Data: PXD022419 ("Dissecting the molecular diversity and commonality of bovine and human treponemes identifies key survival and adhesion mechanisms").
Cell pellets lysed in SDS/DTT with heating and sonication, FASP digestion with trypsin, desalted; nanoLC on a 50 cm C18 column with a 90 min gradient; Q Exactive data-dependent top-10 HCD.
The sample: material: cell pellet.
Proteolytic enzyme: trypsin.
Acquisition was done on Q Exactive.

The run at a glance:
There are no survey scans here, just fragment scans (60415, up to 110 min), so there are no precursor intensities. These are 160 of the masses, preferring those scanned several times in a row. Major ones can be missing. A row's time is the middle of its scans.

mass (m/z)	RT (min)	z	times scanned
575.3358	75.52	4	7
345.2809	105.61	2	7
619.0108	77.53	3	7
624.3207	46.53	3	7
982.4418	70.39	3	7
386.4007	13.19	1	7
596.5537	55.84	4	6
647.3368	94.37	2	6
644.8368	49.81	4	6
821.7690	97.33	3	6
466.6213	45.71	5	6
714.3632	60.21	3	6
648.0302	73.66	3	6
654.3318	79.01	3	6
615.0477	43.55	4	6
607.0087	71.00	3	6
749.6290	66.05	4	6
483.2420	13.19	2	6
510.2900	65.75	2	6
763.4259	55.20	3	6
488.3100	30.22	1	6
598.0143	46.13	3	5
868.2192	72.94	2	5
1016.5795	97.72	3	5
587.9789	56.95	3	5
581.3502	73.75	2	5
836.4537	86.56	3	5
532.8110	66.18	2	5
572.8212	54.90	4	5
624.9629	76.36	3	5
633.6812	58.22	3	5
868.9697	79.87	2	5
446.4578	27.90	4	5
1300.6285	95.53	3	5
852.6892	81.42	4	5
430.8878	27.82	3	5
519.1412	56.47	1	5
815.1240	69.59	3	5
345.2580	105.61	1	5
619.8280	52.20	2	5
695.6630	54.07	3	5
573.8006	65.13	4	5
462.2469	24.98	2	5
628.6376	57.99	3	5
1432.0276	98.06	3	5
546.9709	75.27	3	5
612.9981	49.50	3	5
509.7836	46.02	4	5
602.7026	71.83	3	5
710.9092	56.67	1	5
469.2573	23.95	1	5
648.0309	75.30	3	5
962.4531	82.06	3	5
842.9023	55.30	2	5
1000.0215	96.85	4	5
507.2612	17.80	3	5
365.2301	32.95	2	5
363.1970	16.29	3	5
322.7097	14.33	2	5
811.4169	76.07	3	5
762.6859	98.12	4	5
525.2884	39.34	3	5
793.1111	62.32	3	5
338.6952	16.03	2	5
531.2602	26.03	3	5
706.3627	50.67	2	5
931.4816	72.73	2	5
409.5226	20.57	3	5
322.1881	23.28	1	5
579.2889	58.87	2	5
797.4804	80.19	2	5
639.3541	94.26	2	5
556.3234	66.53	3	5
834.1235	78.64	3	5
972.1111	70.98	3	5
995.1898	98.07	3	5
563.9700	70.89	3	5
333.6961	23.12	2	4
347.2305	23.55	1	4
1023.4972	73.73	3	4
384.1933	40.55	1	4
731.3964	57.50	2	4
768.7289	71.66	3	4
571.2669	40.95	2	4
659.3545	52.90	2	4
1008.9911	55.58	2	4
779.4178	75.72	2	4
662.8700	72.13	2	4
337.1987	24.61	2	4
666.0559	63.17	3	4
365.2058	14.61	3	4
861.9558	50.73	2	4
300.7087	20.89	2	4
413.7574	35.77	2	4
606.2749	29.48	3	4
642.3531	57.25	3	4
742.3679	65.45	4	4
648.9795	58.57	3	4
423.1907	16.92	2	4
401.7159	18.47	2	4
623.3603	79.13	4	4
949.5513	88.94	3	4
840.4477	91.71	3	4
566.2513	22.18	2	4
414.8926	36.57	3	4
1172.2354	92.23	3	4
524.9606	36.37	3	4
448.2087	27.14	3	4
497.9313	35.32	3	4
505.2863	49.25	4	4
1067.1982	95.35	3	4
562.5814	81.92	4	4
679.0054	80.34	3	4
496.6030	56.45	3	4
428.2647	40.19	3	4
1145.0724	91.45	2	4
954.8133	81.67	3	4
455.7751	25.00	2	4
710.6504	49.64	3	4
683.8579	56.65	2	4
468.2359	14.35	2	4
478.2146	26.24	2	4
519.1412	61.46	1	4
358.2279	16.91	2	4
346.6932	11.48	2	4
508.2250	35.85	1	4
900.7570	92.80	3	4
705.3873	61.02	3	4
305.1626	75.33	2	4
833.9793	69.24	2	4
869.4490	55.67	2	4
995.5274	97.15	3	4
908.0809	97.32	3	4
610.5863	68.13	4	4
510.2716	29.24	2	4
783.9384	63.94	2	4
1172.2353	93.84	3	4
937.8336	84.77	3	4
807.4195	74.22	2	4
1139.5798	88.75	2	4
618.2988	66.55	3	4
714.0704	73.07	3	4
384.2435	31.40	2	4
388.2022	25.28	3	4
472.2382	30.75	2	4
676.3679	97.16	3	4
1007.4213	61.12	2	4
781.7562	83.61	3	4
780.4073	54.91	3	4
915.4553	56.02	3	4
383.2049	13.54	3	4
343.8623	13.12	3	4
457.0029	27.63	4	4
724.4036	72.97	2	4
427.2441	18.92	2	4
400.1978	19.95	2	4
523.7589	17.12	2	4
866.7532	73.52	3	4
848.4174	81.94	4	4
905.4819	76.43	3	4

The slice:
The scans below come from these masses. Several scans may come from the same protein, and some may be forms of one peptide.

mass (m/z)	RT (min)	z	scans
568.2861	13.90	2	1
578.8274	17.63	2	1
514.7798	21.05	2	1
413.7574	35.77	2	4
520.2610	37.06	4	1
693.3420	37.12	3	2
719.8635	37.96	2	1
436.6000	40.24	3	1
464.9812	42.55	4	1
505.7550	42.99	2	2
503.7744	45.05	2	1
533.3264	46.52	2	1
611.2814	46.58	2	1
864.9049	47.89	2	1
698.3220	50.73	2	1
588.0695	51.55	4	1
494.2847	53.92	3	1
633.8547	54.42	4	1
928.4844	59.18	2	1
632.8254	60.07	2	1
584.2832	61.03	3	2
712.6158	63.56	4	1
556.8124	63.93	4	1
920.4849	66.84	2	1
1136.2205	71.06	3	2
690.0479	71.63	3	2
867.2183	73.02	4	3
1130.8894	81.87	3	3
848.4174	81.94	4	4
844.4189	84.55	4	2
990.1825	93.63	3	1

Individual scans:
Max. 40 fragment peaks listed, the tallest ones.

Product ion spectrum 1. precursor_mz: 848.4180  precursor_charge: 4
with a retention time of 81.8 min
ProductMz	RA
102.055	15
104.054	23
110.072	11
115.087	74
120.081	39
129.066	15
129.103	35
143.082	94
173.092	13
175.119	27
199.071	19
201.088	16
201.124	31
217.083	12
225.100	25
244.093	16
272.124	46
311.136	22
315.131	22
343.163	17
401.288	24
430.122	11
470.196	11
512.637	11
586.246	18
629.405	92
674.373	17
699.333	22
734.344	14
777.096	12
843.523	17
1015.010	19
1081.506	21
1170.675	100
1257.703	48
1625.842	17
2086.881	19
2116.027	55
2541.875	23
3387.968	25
Best hit: AAEAGADILDTAISSM[+15.9949]SMGTSHSPTETIVEILR (weak, 45%); else AAEAGADILDTAISSMSM[+15.9949]GTSHSPTETIVEILR (weak, 45%)
The site of the modification is ambiguous.
From: Oxaloacetate decarboxylase alpha chain (oadA, A0A0B7GW12, Treponema phagedenis)
Fragment matches (best match): Imm-E = 102.055, Imm-M = 104.054, Imm-H = 110.072, a2 = 115.087, internal AG = 129.066, b2 = 143.082, internal TA = 173.092, y1 = 175.119, internal DT-H2O = 199.071, internal AE = 201.088, internal IS = 201.124, internal DT = 217.083, internal SH = 225.100, internal GAD = 244.093, b3 = 272.124, internal AGAD = 315.131, b4 = 343.163, y3 = 401.288, b7 = 586.246, y5 = 629.405, b8 = 699.333, y7 = 843.523, y10 = 1170.675, y11 = 1257.703

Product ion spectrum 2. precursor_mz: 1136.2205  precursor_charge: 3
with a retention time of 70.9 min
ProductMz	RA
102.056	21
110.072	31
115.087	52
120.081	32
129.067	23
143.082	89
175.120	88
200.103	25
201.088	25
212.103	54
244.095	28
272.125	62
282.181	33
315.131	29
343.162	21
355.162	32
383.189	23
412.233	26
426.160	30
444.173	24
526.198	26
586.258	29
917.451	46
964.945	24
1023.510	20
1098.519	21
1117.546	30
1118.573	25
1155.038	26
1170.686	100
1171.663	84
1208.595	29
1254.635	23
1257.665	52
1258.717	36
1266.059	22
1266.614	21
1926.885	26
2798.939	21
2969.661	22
Best hit: AAEAGADILDTAISSM[+15.9949]SM[+15.9949]GTSHSPTETIVEILR (weak, 60%)
From: Oxaloacetate decarboxylase alpha chain (oadA, A0A0B7GW12, Treponema phagedenis), if the peptide is right
Fragment matches: Imm-E = 102.056, Imm-H = 110.072, a2 = 115.087, b2 = 143.082, y1 = 175.120, internal AGA = 200.103, internal GAD = 244.095, b3 = 272.125, internal AGAD = 315.131, b4 = 343.162, y10 = 1170.686

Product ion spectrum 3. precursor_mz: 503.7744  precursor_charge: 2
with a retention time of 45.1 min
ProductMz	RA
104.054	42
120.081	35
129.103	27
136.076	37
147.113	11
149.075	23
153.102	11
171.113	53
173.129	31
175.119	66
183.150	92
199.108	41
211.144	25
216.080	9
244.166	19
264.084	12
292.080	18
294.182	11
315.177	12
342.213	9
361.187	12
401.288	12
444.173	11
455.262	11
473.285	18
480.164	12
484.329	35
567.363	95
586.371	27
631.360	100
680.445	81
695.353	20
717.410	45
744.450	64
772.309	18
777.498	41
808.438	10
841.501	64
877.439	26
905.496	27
Best hit: TPIM[+15.9949]M[+15.9949]LLR (very strong, 99%)
From: Oxaloacetate decarboxylase alpha chain (oadA, A0A0B7GW12, Treponema phagedenis)
Fragment matches: Imm-M = 104.054, a2 = 171.113, y1 = 175.119, b2 = 199.108, b3-H2O = 294.182, y3 = 401.288, y4-CH4SO = 484.329, y5-CH4SO = 631.360, y5 = 695.353, y6-CH4SO = 744.450, y6 = 808.438, y7-CH4SO = 841.501, y7 = 905.496
Likely also present: MC[+57.0215]MLNIAR, 2+, precursor 504.74. Ions: b2 = 292.080, y4 = 473.285, y5 = 586.371, y6 = 717.410, y7 = 877.439

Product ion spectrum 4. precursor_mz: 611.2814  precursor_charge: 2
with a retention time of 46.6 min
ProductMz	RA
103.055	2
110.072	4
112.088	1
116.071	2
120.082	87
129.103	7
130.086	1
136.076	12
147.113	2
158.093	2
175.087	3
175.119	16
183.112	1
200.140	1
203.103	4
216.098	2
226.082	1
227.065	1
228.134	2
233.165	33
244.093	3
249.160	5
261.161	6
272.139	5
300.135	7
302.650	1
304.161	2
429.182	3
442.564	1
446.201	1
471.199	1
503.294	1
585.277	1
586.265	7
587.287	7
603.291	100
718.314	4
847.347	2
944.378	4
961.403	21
Best hit: FLNEDPW[+15.9949]ER (moderate, 70%)
From: Oxaloacetate decarboxylase alpha chain (oadA, A0A0B7GW12, Treponema phagedenis), if the peptide is right
Fragment matches: Imm-R-NH3 = 112.088, Imm-F = 120.082, y1-NH3 = 158.093, y1 = 175.119, internal LN-CO = 200.140, internal NE-CO = 216.098, internal NE-H2O = 226.082, internal LN = 228.134, a2 = 233.165, internal NE = 244.093, b2 = 261.161, internal PW[+15.9949]-CO = 272.139, internal PW[+15.9949] = 300.135, y2 = 304.161, y4-H2O = 585.277, y4-NH3 = 586.265, y4 = 603.291, y5 = 718.314, y6 = 847.347, y7-NH3 = 944.378, y7 = 961.403

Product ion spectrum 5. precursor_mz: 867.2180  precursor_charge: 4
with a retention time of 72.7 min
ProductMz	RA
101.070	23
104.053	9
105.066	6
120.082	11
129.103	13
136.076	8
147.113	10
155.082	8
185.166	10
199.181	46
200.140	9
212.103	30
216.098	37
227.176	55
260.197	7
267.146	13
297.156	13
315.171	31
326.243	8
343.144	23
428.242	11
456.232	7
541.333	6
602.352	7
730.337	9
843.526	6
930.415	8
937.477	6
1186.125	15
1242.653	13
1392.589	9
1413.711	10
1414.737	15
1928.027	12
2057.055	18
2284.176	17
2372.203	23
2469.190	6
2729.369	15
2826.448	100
Best hit: ILVSQVPGGMLSNLENQLRDQGASDKIDQVLK (strong, 90%)
From: Oxaloacetate decarboxylase alpha chain (oadA, A0A0B7GW12, Treponema phagedenis)
Fragment matches: Imm-Q = 101.070, Imm-M = 104.053, y1-H2O = 129.103, y1 = 147.113, internal PG = 155.082, a2 = 199.181, internal PGG = 212.103, internal SQ = 216.098, b2 = 227.176, y2 = 260.197, b3 = 326.243, internal PGGM = 343.144, b5 = 541.333, y5 = 602.352, y7 = 843.526, y21++ = 1186.125, y22++ = 1242.653, y26++ = 1413.711, y17 = 1928.027, y18 = 2057.055, y20 = 2284.176, y25 = 2729.369, y26 = 2826.448

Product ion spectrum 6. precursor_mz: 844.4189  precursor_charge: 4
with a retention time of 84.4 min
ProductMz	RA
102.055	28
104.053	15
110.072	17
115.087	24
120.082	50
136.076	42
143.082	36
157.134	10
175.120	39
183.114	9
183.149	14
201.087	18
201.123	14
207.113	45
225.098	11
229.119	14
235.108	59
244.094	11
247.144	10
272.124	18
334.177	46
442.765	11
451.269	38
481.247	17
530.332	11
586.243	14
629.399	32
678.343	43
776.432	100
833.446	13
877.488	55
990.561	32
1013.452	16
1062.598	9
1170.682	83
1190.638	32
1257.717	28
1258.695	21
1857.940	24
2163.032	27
Best hit: AAEAGADILDTAISSMSMGTSHSPTETIVEILR (strong, 90%)
From: Oxaloacetate decarboxylase alpha chain (oadA, A0A0B7GW12, Treponema phagedenis)
Fragment matches: Imm-E = 102.055, Imm-M = 104.053, Imm-H = 110.072, a2 = 115.087, b2 = 143.082, y1 = 175.120, internal GAD = 244.094, b3 = 272.124, y4 = 530.332, b7 = 586.243, y5 = 629.399, y10 = 1170.682, y11 = 1257.717, y17 = 1857.940, y20 = 2163.032

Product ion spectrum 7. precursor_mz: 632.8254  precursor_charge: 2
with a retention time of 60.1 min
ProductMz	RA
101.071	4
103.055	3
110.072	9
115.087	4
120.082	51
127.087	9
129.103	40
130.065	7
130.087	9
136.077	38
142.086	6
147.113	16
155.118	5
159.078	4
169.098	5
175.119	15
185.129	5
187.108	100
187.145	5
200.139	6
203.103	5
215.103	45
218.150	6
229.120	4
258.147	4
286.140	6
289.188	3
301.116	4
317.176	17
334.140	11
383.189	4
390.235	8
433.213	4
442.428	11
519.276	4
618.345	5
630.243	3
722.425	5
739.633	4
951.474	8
Best hit: DVVDAFVETAAK (very strong, 99%)
From: Oxaloacetate decarboxylase alpha chain (oadA, A0A0B7GW12, Treponema phagedenis)
Fragment matches: Imm-F = 120.082, y1-H2O = 129.103, y1-NH3 = 130.087, y1 = 147.113, a2 = 187.108, y2-H2O = 200.139, b2 = 215.103, y2 = 218.150, internal VE = 229.120, internal VDA = 286.140, y3 = 289.188, internal DAF = 334.140, y4 = 390.235, y5 = 519.276, y6 = 618.345, y9 = 951.474

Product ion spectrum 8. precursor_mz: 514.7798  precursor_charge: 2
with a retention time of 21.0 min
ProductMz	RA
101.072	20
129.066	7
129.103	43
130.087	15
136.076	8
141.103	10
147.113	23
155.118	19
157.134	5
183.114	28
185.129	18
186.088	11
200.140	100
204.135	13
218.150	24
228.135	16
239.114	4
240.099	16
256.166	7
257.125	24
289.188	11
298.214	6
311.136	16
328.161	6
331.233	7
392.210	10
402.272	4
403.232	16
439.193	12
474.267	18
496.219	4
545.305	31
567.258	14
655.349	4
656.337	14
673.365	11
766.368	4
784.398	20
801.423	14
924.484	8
Best hit: NLQQAANAAK (very strong, 99%)
From: Oxaloacetate decarboxylase alpha chain (oadA, A0A0B7GW12, Treponema phagedenis)
Fragment matches: Imm-Q = 101.072, y1-H2O = 129.103, y1-NH3 = 130.087, y1 = 147.113, internal AN = 186.088, a2 = 200.140, y2 = 218.150, b2 = 228.135, internal QQ = 257.125, y3 = 289.188, internal QQA = 328.161, y4 = 403.232, y5 = 474.267, y6 = 545.305, y7-NH3 = 656.337, y7 = 673.365, y8-NH3 = 784.398, y8 = 801.423

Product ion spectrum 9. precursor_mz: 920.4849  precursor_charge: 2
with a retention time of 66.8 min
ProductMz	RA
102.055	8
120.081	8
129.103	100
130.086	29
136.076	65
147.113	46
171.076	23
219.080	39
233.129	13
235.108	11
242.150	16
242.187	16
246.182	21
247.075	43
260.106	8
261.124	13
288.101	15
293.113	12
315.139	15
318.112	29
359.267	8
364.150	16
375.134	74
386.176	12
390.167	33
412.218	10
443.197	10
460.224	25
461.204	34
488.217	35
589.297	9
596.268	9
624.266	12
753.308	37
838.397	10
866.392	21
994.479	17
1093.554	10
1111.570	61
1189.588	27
Best hit: DMAGLLKPYEAYELVK (very strong, 99%)
From: Oxaloacetate decarboxylase alpha chain (oadA, A0A0B7GW12, Treponema phagedenis)
Fragment matches: Imm-E = 102.055, y1-H2O = 129.103, y1-NH3 = 130.086, Imm-Y = 136.076, y1 = 147.113, a2 = 219.080, internal PY-CO = 233.129, internal AY = 235.108, internal AGL = 242.150, internal LK = 242.187, y2 = 246.182, b2 = 247.075, internal MAG = 260.106, internal PY = 261.124, internal YE = 293.113, b3 = 318.112, y3 = 359.267, internal YEA = 364.150, b4 = 375.134, internal PYE = 390.167, a5 = 460.224, internal PYEA = 461.204, b5 = 488.217, internal PYEAY = 624.266, internal PYEAYE = 753.308, y9-H2O = 1093.554, y9 = 1111.570, b11 = 1189.588

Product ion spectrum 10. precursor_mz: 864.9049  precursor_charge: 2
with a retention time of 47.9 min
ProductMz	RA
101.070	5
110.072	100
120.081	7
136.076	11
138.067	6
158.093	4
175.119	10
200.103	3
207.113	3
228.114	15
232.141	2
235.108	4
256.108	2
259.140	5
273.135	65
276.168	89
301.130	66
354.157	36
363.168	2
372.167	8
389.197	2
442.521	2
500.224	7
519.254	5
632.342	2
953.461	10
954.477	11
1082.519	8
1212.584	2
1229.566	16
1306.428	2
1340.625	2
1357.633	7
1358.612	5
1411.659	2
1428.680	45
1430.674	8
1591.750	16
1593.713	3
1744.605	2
Best hit: HYAQFESSFLGADTR (very strong, 99%)
From: Oxaloacetate decarboxylase alpha chain (oadA, A0A0B7GW12, Treponema phagedenis)
Fragment matches: Imm-Q = 101.070, Imm-H = 110.072, Imm-F = 120.081, Imm-Y = 136.076, y1-NH3 = 158.093, y1 = 175.119, internal AQ = 200.103, internal YA-CO = 207.113, internal YA = 235.108, y2-NH3 = 259.140, a2 = 273.135, y2 = 276.168, b2 = 301.130, b3-H2O = 354.157, internal YAQ = 363.168, b3 = 372.167, b4 = 500.224, y5 = 519.254, y6 = 632.342, y9 = 953.461, y10 = 1082.519, y11 = 1229.566, y12-NH3 = 1340.625, y12 = 1357.633, y13-NH3 = 1411.659, y13 = 1428.680, y14 = 1591.750

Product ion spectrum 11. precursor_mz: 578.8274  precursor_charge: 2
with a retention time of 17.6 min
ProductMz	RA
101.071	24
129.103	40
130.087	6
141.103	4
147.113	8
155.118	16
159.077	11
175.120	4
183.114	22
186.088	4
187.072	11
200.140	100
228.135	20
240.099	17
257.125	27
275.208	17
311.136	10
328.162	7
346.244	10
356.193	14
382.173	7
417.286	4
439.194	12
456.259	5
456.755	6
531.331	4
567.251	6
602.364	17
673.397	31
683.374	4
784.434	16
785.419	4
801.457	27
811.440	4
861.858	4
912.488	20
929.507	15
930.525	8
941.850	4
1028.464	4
Against scan 8, this peptide measures about 128.10 Da heavier. The peaks in common include scan 8's b2 and y1. Moved by the same mass: scan 8's y2 to 346.244 (y3 here), y3 to 417.286 (y4 here), y4 to 531.331 (y5 here), y5 to 602.364 (y6 here), y6 to 673.397 (y7 here).
Best hit: NLQQAANAAKK (very strong, 99%)
From: Oxaloacetate decarboxylase alpha chain (oadA, A0A0B7GW12, Treponema phagedenis)
Fragment matches: Imm-Q = 101.071, y1-H2O = 129.103, y1-NH3 = 130.087, y1 = 147.113, internal AN = 186.088, a2 = 200.140, b2 = 228.135, internal QQ = 257.125, y2 = 275.208, internal QQA = 328.162, y3 = 346.244, b3 = 356.193, y4 = 417.286, y9-NH3++ = 456.755, y5 = 531.331, y6 = 602.364, y7 = 673.397, y8-NH3 = 784.434, y8 = 801.457, y9-NH3 = 912.488, y9 = 929.507

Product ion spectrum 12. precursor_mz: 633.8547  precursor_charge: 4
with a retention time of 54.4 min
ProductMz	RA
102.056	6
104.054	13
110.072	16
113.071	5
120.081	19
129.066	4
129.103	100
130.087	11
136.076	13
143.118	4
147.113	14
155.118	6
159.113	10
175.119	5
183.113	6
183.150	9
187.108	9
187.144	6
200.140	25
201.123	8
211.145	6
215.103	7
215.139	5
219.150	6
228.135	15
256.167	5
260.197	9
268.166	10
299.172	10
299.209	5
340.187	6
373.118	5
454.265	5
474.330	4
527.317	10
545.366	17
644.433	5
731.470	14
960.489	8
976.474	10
Best hit: AKVDLPIEVHTHATTGMSVATLIK (strong, 90%)
From: Oxaloacetate decarboxylase alpha chain (oadA, A0A0B7GW12, Treponema phagedenis)
Fragment matches: Imm-E = 102.056, Imm-M = 104.054, Imm-H = 110.072, y1-H2O = 129.103, y1-NH3 = 130.087, y1 = 147.113, b2-NH3 = 183.113, y3++ = 187.144, b2 = 200.140, y2 = 260.197, b3 = 299.209, internal PIE = 340.187, y4 = 474.330, b5 = 527.317, y5 = 545.366, y6 = 644.433, y7 = 731.470

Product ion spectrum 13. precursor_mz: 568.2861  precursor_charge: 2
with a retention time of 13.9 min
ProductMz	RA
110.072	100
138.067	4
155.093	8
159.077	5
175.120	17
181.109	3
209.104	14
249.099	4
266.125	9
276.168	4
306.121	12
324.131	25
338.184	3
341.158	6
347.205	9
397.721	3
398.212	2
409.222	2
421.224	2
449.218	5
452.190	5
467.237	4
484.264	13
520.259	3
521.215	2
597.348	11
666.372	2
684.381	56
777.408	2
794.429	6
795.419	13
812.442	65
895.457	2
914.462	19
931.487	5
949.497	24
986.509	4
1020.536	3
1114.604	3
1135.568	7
Best hit: DAHQSLHATR (very strong, 99%)
From: Oxaloacetate decarboxylase alpha chain (oadA, A0A0B7GW12, Treponema phagedenis)
Fragment matches: Imm-H = 110.072, a2 = 159.077, y1 = 175.120, internal AH-CO = 181.109, internal AH = 209.104, internal HQ = 266.125, y2 = 276.168, b3-H2O = 306.121, b3 = 324.131, internal SLH = 338.184, y3 = 347.205, y7-H2O++ = 397.721, y7-NH3++ = 398.212, internal SLHA = 409.222, b4 = 452.190, y4-NH3 = 467.237, y4 = 484.264, b5-H2O = 521.215, y5 = 597.348, y6-H2O = 666.372, y6 = 684.381, y7-H2O = 794.429, y7-NH3 = 795.419, y7 = 812.442, y8-H2O = 931.487, y8 = 949.497, y9 = 1020.536, parent = 1135.568

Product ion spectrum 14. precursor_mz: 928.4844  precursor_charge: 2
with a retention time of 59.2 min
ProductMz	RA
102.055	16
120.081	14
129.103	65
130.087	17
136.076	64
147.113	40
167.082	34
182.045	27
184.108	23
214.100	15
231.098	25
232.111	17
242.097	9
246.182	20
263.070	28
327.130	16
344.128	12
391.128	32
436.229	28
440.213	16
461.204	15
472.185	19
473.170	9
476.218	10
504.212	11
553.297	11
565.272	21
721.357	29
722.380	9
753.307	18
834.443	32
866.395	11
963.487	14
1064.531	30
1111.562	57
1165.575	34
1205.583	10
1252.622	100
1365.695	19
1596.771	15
Relative to scan 9, this peptide measures about 16.00 Da heavier. The peaks in common include that scan's y1, y2 and y9. Shifted by that mass: scan 9's b2 to 263.070, b4 to 391.128, b5 to 504.212, b11 to 1205.583.
Best hit: DM[+15.9949]AGLLKPYEAYELVK (strong, 90%)
From: Oxaloacetate decarboxylase alpha chain (oadA, A0A0B7GW12, Treponema phagedenis)
Fragment matches: Imm-E = 102.055, y1-H2O = 129.103, y1-NH3 = 130.087, Imm-Y = 136.076, y1 = 147.113, y2 = 246.182, b2 = 263.070, b4-CH4SO = 327.130, b4 = 391.128, b5-CH4SO = 440.213, internal PYEA = 461.204, a5 = 476.218, b5 = 504.212, b6-CH4SO = 553.297, internal PYEAYE = 753.307, y9 = 1111.562, b11 = 1205.583

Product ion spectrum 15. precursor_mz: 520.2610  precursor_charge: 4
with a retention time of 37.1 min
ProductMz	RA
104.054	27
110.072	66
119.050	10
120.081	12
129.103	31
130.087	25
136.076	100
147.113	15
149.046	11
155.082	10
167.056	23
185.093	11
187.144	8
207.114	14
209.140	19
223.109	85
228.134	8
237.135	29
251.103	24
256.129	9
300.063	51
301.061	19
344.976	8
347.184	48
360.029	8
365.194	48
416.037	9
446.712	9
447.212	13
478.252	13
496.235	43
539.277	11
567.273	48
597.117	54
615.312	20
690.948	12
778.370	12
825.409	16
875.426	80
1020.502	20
Best hit: HVQMAISYATTPYHTTEK (strong, 90%)
From: Oxaloacetate decarboxylase alpha chain (oadA, A0A0B7GW12, Treponema phagedenis)
Fragment matches: Imm-M = 104.054, Imm-H = 110.072, y1-H2O = 129.103, y1-NH3 = 130.087, Imm-Y = 136.076, y1 = 147.113, a2 = 209.140, internal SY-CO = 223.109, internal VQ = 228.134, b2 = 237.135, internal SY = 251.103, b3-H2O = 347.184, b3 = 365.194, y4 = 478.252, b4 = 496.235, a5 = 539.277, b5 = 567.273, y5 = 615.312, y6 = 778.370, y7 = 875.426

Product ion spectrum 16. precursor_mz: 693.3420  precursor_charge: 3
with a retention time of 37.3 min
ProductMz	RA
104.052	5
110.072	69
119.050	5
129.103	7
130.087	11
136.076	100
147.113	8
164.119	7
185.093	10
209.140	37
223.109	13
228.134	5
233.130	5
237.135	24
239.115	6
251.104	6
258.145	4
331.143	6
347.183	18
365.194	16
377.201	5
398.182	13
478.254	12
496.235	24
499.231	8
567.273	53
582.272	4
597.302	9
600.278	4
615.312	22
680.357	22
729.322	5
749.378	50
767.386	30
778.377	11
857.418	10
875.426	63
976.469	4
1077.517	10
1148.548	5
Same neutral mass as scan 15, at another charge and at about the same time. Shared peaks include scan 15's b3, b4, b5, y1, y4, y5, y6 and y7.
Best hit: HVQMAISYATTPYHTTEK (very strong, 99%)
From: Oxaloacetate decarboxylase alpha chain (oadA, A0A0B7GW12, Treponema phagedenis)
Fragment matches: Imm-M = 104.052, Imm-H = 110.072, y1-H2O = 129.103, y1-NH3 = 130.087, Imm-Y = 136.076, y1 = 147.113, a2 = 209.140, internal SY-CO = 223.109, internal VQ = 228.134, b2 = 237.135, internal HT = 239.115, internal SY = 251.104, y2-H2O = 258.145, internal QMA = 331.143, b3-H2O = 347.183, b3 = 365.194, y3 = 377.201, internal PYH = 398.182, y4 = 478.254, b4 = 496.235, internal TPYH = 499.231, b5 = 567.273, y5-H2O = 597.302, internal PYHTT = 600.278, y5 = 615.312, b6 = 680.357, internal PYHTTE = 729.322, b7-H2O = 749.378, b7 = 767.386, y6 = 778.377, y15++ = 857.418, y7 = 875.426, y8 = 976.469, y9 = 1077.517, y10 = 1148.548

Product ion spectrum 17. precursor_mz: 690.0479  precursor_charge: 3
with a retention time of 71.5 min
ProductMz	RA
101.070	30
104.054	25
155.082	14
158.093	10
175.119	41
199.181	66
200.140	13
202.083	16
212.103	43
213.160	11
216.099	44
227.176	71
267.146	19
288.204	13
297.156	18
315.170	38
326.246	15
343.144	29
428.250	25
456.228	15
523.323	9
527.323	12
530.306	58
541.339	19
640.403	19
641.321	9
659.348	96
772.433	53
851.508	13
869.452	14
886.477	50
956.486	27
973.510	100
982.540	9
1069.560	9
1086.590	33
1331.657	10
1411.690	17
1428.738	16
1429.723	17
Relative to scan 5, the neutral mass is about 1397.72 Da lighter. Shared peaks include that scan's b2, b3 and b5. Shifted by that mass: scan 5's y17 to 530.306 (y4 here), y18 to 659.348 (y5 here), y26 to 1428.738 (y13 here).
Best hit: ILVSQVPGGMLSNLENQLR (very strong, 99%)
From: Oxaloacetate decarboxylase alpha chain (oadA, A0A0B7GW12, Treponema phagedenis)
Fragment matches: Imm-M = 104.054, internal PG = 155.082, y1-NH3 = 158.093, y1 = 175.119, a2 = 199.181, internal SN = 202.083, internal PGG = 212.103, internal LV = 213.160, internal SQ = 216.099, b2 = 227.176, y2 = 288.204, b3 = 326.246, internal PGGM = 343.144, internal LVSQ = 428.250, internal PGGML = 456.228, b5-H2O = 523.323, y4 = 530.306, b5 = 541.339, b6 = 640.403, y5 = 659.348, y6 = 772.433, b9 = 851.508, y7-NH3 = 869.452, y7 = 886.477, y8-NH3 = 956.486, y8 = 973.510, b10 = 982.540, y9-NH3 = 1069.560, y9 = 1086.590, y13-NH3 = 1411.690, y13 = 1428.738

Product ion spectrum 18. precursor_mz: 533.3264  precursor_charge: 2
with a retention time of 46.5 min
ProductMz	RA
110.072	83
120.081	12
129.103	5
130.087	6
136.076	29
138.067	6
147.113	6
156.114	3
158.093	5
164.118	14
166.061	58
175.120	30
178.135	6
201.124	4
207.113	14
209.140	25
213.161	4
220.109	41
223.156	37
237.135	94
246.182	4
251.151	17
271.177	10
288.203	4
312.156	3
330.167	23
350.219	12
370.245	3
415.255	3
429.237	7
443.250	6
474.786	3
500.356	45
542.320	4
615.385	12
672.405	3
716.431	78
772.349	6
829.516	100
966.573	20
Best hit: VHITDLVLR (very strong, 99%)
From: Oxaloacetate decarboxylase alpha chain (oadA, A0A0B7GW12, Treponema phagedenis)
Fragment matches: Imm-H = 110.072, y1-NH3 = 158.093, y1 = 175.120, a2 = 209.140, internal LV = 213.161, internal HI-CO = 223.156, b2 = 237.135, internal HI = 251.151, y2-NH3 = 271.177, y2 = 288.203, internal ITD-H2O = 312.156, internal ITD = 330.167, b3 = 350.219, y3-NH3 = 370.245, internal TDLV = 429.237, internal ITDL = 443.250, y8-H2O++ = 474.786, y4 = 500.356, y5 = 615.385, y6 = 716.431, y7 = 829.516, y8 = 966.573

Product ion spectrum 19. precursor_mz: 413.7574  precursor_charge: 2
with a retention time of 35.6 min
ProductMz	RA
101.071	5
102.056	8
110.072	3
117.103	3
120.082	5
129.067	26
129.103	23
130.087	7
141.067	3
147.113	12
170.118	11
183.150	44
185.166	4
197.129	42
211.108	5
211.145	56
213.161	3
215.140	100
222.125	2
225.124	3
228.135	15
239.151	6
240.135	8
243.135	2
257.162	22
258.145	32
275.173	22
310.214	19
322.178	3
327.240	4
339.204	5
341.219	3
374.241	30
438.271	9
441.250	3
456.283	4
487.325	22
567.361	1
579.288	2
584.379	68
Best hit: EIPLVQK (weak, 40%); else EIPIVQK (weak, 40%); else ELPLVQK (very weak, 15%)
Leucine and isoleucine cannot be told apart here.
From: Oxaloacetate decarboxylase alpha chain (oadA, A0A0B7GW12, Treponema phagedenis)
Fragment matches (best match): Imm-Q = 101.071, a1 = 102.056, y1-H2O = 129.103, y1-NH3 = 130.087, y1 = 147.113, internal IP-CO = 183.150, internal LV-CO = 185.166, internal IP = 211.145, internal LV = 213.161, a2 = 215.140, b2-H2O = 225.124, internal VQ = 228.135, b2 = 243.135, y2-H2O = 257.162, y2-NH3 = 258.145, y2 = 275.173, internal PLV = 310.214, b3-H2O = 322.178, internal LVQ = 341.219, y3 = 374.241, internal PLVQ = 438.271, y4 = 487.325, y5 = 584.379

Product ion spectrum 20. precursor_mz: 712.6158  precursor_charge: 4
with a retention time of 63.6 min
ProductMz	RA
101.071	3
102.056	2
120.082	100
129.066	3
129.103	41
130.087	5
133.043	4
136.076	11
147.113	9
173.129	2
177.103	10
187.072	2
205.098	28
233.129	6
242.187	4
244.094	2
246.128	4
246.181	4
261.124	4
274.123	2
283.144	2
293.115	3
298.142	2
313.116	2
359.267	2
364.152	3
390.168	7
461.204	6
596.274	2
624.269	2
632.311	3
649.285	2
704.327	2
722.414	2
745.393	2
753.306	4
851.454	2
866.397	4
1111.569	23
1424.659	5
Relative to scan 14, this peptide measures about 991.48 Da heavier. Recurring here: that scan's y1, y2 and y9.
Best hit: FGADSIC[+57.0215]IKDM[+15.9949]AGLLKPYEAYELVK (strong, 90%)
From: Oxaloacetate decarboxylase alpha chain (oadA, A0A0B7GW12, Treponema phagedenis)
Fragment matches: internal GA-CO = 101.071, Imm-E = 102.056, Imm-F = 120.082, internal GA = 129.066, y1-H2O = 129.103, y1-NH3 = 130.087, Imm-C(cam) = 133.043, Imm-Y = 136.076, y1 = 147.113, a2 = 177.103, internal AD = 187.072, b2 = 205.098, internal PY-CO = 233.129, internal IK = 242.187, internal GAD = 244.094, internal IC[+57.0215]-CO = 246.128, y2 = 246.181, internal PY = 261.124, internal IC[+57.0215] = 274.123, internal YE = 293.115, y3 = 359.267, internal YEA = 364.152, internal PYE = 390.168, internal PYEA = 461.204, internal PYEAY = 624.269, y6 = 722.414, y7 = 851.454, y9 = 1111.569

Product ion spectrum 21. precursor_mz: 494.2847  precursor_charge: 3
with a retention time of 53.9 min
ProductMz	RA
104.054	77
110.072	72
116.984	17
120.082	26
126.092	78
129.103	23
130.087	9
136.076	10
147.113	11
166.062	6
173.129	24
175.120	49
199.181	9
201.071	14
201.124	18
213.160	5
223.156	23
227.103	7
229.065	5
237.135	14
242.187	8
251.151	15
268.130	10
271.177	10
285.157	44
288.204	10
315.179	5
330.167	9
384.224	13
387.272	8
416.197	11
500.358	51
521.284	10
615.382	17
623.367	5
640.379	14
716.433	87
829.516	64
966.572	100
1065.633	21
Compared with scan 18, this peptide measures about 415.19 Da heavier. Shared peaks include scan 18's y1, y2, y4, y5, y6, y7 and y8.
Best hit: [+42.0106]-MNKVHITDLVLR (strong, 85%); else MNK[+42.0106]VHITDLVLR (very weak, 10%)
The site of the modification is ambiguous.
From: Oxaloacetate decarboxylase alpha chain (oadA, A0A0B7GW12, Treponema phagedenis)
Fragment matches (best match): Imm-M = 104.054, Imm-H = 110.072, y1 = 175.120, internal LV = 213.160, internal HI-CO = 223.156, internal VH = 237.135, internal HI = 251.151, y2-NH3 = 271.177, y2 = 288.204, internal ITD = 330.167, y3 = 387.272, b3 = 416.197, y4 = 500.358, y5 = 615.382, y6 = 716.433, y7 = 829.516, y8 = 966.572, y9 = 1065.633

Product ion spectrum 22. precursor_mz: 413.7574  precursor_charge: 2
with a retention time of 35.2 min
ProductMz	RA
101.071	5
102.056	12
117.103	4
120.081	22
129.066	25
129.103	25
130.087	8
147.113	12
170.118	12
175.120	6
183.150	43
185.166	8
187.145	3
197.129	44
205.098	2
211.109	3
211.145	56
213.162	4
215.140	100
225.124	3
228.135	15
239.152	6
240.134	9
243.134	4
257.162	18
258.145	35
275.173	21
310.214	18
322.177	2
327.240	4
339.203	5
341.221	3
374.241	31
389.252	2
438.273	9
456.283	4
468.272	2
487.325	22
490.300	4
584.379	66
Best hit: EIPLVQK (weak, 40%); else EIPIVQK (weak, 40%); else ELPLVQK (very weak, 15%)
Leucine and isoleucine cannot be told apart here.
From: Oxaloacetate decarboxylase alpha chain (oadA, A0A0B7GW12, Treponema phagedenis)
Fragment matches (best match): Imm-Q = 101.071, a1 = 102.056, y1-H2O = 129.103, y1-NH3 = 130.087, y1 = 147.113, internal IP-CO = 183.150, internal LV-CO = 185.166, internal IP = 211.145, internal LV = 213.162, a2 = 215.140, b2-H2O = 225.124, internal VQ = 228.135, b2 = 243.134, y2-H2O = 257.162, y2-NH3 = 258.145, y2 = 275.173, internal PLV = 310.214, b3-H2O = 322.177, internal LVQ = 341.221, y3 = 374.241, internal PLVQ = 438.273, y4 = 487.325, y5 = 584.379

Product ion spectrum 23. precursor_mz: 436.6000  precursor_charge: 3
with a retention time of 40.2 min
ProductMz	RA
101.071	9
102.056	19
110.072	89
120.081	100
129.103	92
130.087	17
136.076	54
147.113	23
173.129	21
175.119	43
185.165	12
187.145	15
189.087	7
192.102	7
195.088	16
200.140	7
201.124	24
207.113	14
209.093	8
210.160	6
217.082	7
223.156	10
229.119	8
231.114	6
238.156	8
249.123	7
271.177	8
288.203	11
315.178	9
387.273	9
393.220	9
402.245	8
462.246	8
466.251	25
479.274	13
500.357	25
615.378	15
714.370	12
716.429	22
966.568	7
Relative to scan 18, the neutral mass is about 242.14 Da heavier. Recurring here: scan 18's y1, y2, y4, y5, y6 and y8. Moved by the same mass: scan 18's b2 to 479.274 (b4 here).
Best hit: NKVHITDLVLR (very strong, 98%)
From: Oxaloacetate decarboxylase alpha chain (oadA, A0A0B7GW12, Treponema phagedenis)
Fragment matches: Imm-H = 110.072, y1 = 175.119, y2-NH3 = 271.177, y2 = 288.203, y3 = 387.273, b4-NH3 = 462.246, b4 = 479.274, y4 = 500.357, y5 = 615.378, y6 = 716.429, y8 = 966.568

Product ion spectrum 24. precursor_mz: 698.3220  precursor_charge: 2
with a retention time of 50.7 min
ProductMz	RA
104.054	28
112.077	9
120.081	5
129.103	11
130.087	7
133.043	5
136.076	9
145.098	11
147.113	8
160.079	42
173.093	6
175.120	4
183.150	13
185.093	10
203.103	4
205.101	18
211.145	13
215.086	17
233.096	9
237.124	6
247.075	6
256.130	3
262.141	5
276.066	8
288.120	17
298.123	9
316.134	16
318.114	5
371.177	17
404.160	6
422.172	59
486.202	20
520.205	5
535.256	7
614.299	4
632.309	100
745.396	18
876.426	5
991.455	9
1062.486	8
Best hit: MTTADMLPIC[+57.0215]DK (very strong, 99%)
From: Oxaloacetate decarboxylase alpha chain (oadA, A0A0B7GW12, Treponema phagedenis)
Fragment matches: Imm-M = 104.054, y1-H2O = 129.103, y1-NH3 = 130.087, Imm-C(cam) = 133.043, internal TA-CO = 145.098, y1 = 147.113, internal TA = 173.093, internal LP-CO = 183.150, internal TT-H2O = 185.093, internal TT = 203.103, a2 = 205.101, internal LP = 211.145, b2-H2O = 215.086, b2 = 233.096, internal DM = 247.075, y2 = 262.141, internal C[+57.0215]D = 276.066, internal TAD = 288.120, b3-H2O = 316.134, internal ADM = 318.114, internal PIC[+57.0215] = 371.177, y3-H2O = 404.160, y3 = 422.172, internal PIC[+57.0215]D = 486.202, b5 = 520.205, y4 = 535.256, y5-H2O = 614.299, y5 = 632.309, y6 = 745.396, y7 = 876.426, y8 = 991.455

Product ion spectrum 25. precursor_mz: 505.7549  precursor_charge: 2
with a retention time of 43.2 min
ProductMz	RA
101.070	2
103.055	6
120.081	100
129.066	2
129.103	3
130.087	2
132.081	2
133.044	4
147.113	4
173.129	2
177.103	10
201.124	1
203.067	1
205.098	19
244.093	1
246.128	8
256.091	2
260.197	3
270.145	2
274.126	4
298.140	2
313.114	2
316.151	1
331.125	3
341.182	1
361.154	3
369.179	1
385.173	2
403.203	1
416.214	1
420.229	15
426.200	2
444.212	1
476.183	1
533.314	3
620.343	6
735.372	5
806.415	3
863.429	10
Best hit: FGADSIC[+57.0215]IK (very strong, 99%)
From: Oxaloacetate decarboxylase alpha chain (oadA, A0A0B7GW12, Treponema phagedenis)
Fragment matches: internal GA-CO = 101.070, Imm-F = 120.081, internal GA = 129.066, y1-H2O = 129.103, y1-NH3 = 130.087, Imm-C(cam) = 133.044, y1 = 147.113, internal SI-CO = 173.129, a2 = 177.103, internal SI = 201.124, internal DS = 203.067, b2 = 205.098, internal GAD = 244.093, y2 = 260.197, internal DSI-H2O = 298.140, internal DSI = 316.151, internal GADS = 331.125, internal SIC[+57.0215] = 361.154, y3-NH3 = 403.203, y3 = 420.229, internal DSIC[+57.0215] = 476.183, y4 = 533.314, y5 = 620.343, y6 = 735.372, y7 = 806.415, y8 = 863.429

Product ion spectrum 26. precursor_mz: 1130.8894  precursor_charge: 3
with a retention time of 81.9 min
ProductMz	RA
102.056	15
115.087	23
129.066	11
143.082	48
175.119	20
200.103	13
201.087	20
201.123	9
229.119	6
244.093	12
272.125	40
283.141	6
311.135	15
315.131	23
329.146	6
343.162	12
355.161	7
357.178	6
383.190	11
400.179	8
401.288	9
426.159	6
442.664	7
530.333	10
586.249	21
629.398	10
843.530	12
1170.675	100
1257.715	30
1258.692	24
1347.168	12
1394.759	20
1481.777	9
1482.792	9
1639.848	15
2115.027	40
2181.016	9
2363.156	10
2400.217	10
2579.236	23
Compared with scan 6, the neutral mass is about 16.00 Da heavier. The peaks in common include that scan's b2, b3, b7, y1, y4, y5, y10 and y11.
Best hit: AAEAGADILDTAISSM[+15.9949]SMGTSHSPTETIVEILR (weak, 50%); else AAEAGADILDTAISSMSM[+15.9949]GTSHSPTETIVEILR (weak, 45%)
The site of the modification is ambiguous.
From: Oxaloacetate decarboxylase alpha chain (oadA, A0A0B7GW12, Treponema phagedenis)
Fragment matches (best match): Imm-E = 102.056, a2 = 115.087, internal AG = 129.066, b2 = 143.082, y1 = 175.119, internal AGA = 200.103, internal AE = 201.087, internal IS = 201.123, internal DI = 229.119, internal GAD = 244.093, b3 = 272.125, internal AGAD = 315.131, internal AEAG = 329.146, b4 = 343.162, internal GADI = 357.178, b5 = 400.179, y3 = 401.288, y4 = 530.333, b7 = 586.249, y5 = 629.398, y7 = 843.530, y10 = 1170.675, y11 = 1257.715, y12 = 1394.759, y13 = 1481.777, y13 M+1 = 1482.792, y15 = 1639.848, y22 = 2363.156, y23-CH4SO = 2400.217, y24 = 2579.236

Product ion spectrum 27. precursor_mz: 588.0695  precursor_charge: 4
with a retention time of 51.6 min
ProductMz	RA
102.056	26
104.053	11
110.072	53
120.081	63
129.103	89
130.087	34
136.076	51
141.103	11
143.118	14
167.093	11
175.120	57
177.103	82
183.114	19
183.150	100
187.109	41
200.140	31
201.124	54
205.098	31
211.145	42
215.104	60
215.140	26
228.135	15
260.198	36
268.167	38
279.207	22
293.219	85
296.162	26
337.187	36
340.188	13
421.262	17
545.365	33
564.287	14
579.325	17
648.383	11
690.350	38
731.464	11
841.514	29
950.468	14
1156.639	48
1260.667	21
Compared with scan 12, this peptide measures about 183.14 Da lighter. Shared peaks include scan 12's y2, y5 and y7.
Best hit: VDLPIEVHTHATTGM[+15.9949]SVATLIK (weak, 60%)
From: Oxaloacetate decarboxylase alpha chain (oadA, A0A0B7GW12, Treponema phagedenis), if the peptide is right
Fragment matches: Imm-E = 102.056, Imm-M = 104.053, Imm-H = 110.072, y1-H2O = 129.103, y1-NH3 = 130.087, a2 = 187.109, b2 = 215.104, y2 = 260.198, y5 = 545.365, y7 = 731.464

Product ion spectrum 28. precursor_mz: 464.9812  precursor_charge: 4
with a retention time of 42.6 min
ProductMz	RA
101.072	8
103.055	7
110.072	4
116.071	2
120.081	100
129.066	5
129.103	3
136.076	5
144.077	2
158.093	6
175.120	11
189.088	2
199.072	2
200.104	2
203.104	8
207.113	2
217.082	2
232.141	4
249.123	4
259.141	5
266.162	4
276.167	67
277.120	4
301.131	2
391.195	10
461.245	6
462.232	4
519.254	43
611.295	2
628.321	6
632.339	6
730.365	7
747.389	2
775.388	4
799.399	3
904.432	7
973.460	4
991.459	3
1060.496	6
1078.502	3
Against scan 10, the neutral mass is about 128.10 Da heavier. The peaks in common include that scan's y1, y2, y5 and y6. Moved by the same mass: scan 10's b4 to 628.321 (b5 here).
Best hit: KHYAQFESSFLGADTR (very strong, 99%)
From: Oxaloacetate decarboxylase alpha chain (oadA, A0A0B7GW12, Treponema phagedenis)
Fragment matches: Imm-Q = 101.072, Imm-H = 110.072, Imm-F = 120.081, internal GA = 129.066, Imm-Y = 136.076, y1-NH3 = 158.093, y1 = 175.120, internal ES-CO = 189.088, internal ES-H2O = 199.072, internal AQ = 200.104, internal ES = 217.082, internal FE-CO = 249.123, y2-NH3 = 259.141, b2 = 266.162, y2 = 276.167, internal FE = 277.120, internal HY = 301.131, y3 = 391.195, y4 = 462.232, y5 = 519.254, b5-NH3 = 611.295, b5 = 628.321, y6 = 632.339, b6 = 775.388, b7 = 904.432, b8-H2O = 973.460, b8 = 991.459, b9-H2O = 1060.496, b9 = 1078.502

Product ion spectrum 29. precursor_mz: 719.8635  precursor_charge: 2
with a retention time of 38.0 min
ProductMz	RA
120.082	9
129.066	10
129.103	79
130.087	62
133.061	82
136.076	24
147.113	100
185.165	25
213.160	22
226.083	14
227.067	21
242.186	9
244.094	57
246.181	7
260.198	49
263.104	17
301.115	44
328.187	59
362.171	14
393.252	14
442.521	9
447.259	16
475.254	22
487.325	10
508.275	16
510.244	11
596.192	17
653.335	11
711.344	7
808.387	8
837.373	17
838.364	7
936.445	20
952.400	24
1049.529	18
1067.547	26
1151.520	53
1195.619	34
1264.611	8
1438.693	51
Best hit: DQGASDKIDQVLK, carrying a sodium ion in place of a proton (+21.982 Da) at an undetermined site (strong, 90%)
From: Oxaloacetate decarboxylase alpha chain (oadA, A0A0B7GW12, Treponema phagedenis)
Fragment matches: internal GA = 129.066, y1-H2O = 129.103, y1-NH3 = 130.087, y1 = 147.113, internal VL-CO = 185.165, internal VL = 213.160, b2-H2O = 226.083, b2-NH3 = 227.067, y2-H2O = 242.186, b2 = 244.094, y2 = 260.198, b3 = 301.115, y4 = 487.325, b6 = 596.192, parent-NH3++ = 711.344, b8 = 837.373, b9 = 952.400

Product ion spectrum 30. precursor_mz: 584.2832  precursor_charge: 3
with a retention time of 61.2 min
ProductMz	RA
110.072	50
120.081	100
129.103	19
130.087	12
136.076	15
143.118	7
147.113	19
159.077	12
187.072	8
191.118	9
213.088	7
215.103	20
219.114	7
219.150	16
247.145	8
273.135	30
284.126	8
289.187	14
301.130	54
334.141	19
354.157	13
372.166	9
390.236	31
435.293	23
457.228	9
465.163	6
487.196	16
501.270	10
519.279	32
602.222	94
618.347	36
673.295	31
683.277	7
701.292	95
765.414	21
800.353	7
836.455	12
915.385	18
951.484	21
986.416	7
Against scan 7, the neutral mass is about 486.19 Da heavier. Recurring here: that scan's y1, y3, y4, y5, y6 and y9. Moved by the same mass: scan 7's b2 to 701.292 (b6 here).
Best hit: HYADDVVDAFVETAAK (very strong, 99%)
From: Oxaloacetate decarboxylase alpha chain (oadA, A0A0B7GW12, Treponema phagedenis)
Fragment matches: Imm-H = 110.072, Imm-F = 120.081, y1-H2O = 129.103, y1-NH3 = 130.087, Imm-Y = 136.076, y1 = 147.113, internal AD-CO = 159.077, internal AD = 187.072, internal AF-CO = 191.118, internal DV = 215.103, internal AF = 219.114, internal FV-CO = 219.150, internal FV = 247.145, a2 = 273.135, y3 = 289.187, b2 = 301.130, internal DAF = 334.141, b3-H2O = 354.157, b3 = 372.166, y4 = 390.236, internal YADD = 465.163, b4 = 487.196, y5-H2O = 501.270, y5 = 519.279, b5 = 602.222, y6 = 618.347, a6 = 673.295, b6-H2O = 683.277, b6 = 701.292, y7 = 765.414, b7 = 800.353, y8 = 836.455, b8 = 915.385, y9 = 951.484, b9 = 986.416

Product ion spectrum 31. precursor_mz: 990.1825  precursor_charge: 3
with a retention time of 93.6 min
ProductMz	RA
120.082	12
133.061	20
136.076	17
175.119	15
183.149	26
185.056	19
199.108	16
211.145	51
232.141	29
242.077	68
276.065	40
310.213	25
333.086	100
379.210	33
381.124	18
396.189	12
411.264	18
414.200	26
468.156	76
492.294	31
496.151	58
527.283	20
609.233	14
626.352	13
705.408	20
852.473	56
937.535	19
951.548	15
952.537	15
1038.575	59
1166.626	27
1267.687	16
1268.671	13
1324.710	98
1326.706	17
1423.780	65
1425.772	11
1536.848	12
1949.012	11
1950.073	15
Best hit: DC[+57.0215]GYIPLVTPTSQIVGTQSVFNVLFGR (very strong, 99%)
From: Oxaloacetate decarboxylase alpha chain (oadA, A0A0B7GW12, Treponema phagedenis)
Fragment matches: Imm-F = 120.082, Imm-Y = 136.076, y1 = 175.119, internal IP-CO = 183.149, internal TP = 199.108, internal IP = 211.145, y2 = 232.141, b2 = 276.065, internal PLV = 310.213, b3 = 333.086, y3 = 379.210, internal C[+57.0215]GY = 381.124, internal PLVT = 411.264, internal PTSQ = 414.200, a4 = 468.156, y4 = 492.294, b4 = 496.151, internal PTSQI = 527.283, b5 = 609.233, internal PTSQIV = 626.352, y6 = 705.408, y7 = 852.473, y8 = 951.548, y9 = 1038.575, y10 = 1166.626, y11 = 1267.687, y12 = 1324.710, y13 = 1423.780, y14 = 1536.848, y18 = 1950.073

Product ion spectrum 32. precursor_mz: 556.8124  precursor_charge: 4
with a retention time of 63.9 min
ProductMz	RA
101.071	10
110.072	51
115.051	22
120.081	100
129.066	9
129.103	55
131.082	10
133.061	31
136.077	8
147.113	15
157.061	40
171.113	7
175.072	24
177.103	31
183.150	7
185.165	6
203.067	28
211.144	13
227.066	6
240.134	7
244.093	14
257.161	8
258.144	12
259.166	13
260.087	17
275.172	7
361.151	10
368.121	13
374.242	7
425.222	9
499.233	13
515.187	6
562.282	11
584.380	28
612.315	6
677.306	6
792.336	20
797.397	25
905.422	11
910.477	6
Best hit: DQGASDKIDQVLKEIPLVQK (strong, 90%)
From: Oxaloacetate decarboxylase alpha chain (oadA, A0A0B7GW12, Treponema phagedenis)
Fragment matches: Imm-Q = 101.071, y1-H2O = 129.103, y1 = 147.113, b2-NH3 = 227.066, b2 = 244.093, y2-H2O = 257.161, y2-NH3 = 258.144, y2 = 275.172, y3 = 374.242, y5 = 584.380
Likely also present: SDGFPTYHLANIIDDHFMK, 4+, precursor 556.02. Ions: b2 = 203.067, b3 = 260.087, y3 = 425.222, y4 = 562.282, y5 = 677.306, y6 = 792.336, y7 = 905.422

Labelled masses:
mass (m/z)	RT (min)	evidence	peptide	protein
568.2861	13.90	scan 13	DAHQSLHATR	oadA
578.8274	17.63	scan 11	NLQQAANAAKK	oadA
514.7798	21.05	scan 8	NLQQAANAAK	oadA
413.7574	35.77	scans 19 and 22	EIPLVQK (I or L uncertain)	oadA
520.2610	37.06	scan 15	HVQMAISYATTPYHTTEK	oadA
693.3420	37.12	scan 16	HVQMAISYATTPYHTTEK	oadA
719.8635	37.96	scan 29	DQGASDKIDQVLK with a sodium ion in place of a proton (+21.982 Da) (unlocalised)	oadA
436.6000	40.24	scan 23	NKVHITDLVLR	oadA
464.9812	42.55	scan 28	KHYAQFESSFLGADTR	oadA
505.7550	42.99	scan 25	FGADSIC[+57.0215]IK	oadA
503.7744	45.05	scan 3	TPIM[+15.9949]M[+15.9949]LLR	oadA
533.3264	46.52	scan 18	VHITDLVLR	oadA
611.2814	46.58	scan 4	FLNEDPW[+15.9949]ER (uncertain)	oadA, if the peptide is right
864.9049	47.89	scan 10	HYAQFESSFLGADTR	oadA
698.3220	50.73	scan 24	MTTADMLPIC[+57.0215]DK	oadA
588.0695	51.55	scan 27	VDLPIEVHTHATTGM[+15.9949]SVATLIK (uncertain)	oadA, if the peptide is right
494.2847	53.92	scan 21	[+42.0106]-MNKVHITDLVLR (site uncertain)	oadA
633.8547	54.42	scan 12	AKVDLPIEVHTHATTGMSVATLIK	oadA
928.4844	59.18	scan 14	DM[+15.9949]AGLLKPYEAYELVK	oadA
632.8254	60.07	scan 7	DVVDAFVETAAK	oadA
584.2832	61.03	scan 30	HYADDVVDAFVETAAK	oadA
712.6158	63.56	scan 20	FGADSIC[+57.0215]IKDM[+15.9949]AGLLKPYEAYELVK	oadA
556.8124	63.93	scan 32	DQGASDKIDQVLKEIPLVQK	oadA
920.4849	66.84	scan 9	DMAGLLKPYEAYELVK	oadA
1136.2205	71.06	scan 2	AAEAGADILDTAISSM[+15.9949]SM[+15.9949]GTSHSPTETIVEILR (uncertain)	oadA, if the peptide is right
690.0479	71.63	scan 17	ILVSQVPGGMLSNLENQLR	oadA
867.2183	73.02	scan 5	ILVSQVPGGMLSNLENQLRDQGASDKIDQVLK	oadA
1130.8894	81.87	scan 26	AAEAGADILDTAISSM[+15.9949]SMGTSHSPTETIVEILR (site uncertain)	oadA
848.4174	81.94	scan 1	AAEAGADILDTAISSM[+15.9949]SMGTSHSPTETIVEILR (site uncertain)	oadA
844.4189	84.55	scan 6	AAEAGADILDTAISSMSMGTSHSPTETIVEILR	oadA
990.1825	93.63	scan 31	DC[+57.0215]GYIPLVTPTSQIVGTQSVFNVLFGR	oadA

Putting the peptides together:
- Scans 1, 3, 5, 6, 7, 8, 9, 10, 11, 12, 13, 14, 15, 16, 17, 18, 19, 20, 21, 22, 23, 24, 25, 26, 28, 29, 30, 31 and 32: 24 peptides of Oxaloacetate decarboxylase alpha chain (oadA, A0A0B7GW12, Treponema phagedenis). These scans cover residues 1-34, 76-83, 92-107, 124-134, 138-155, 166-190, 194-250 and 275-356 of its 599 residues. Scans 2, 4 and 27 may belong here too.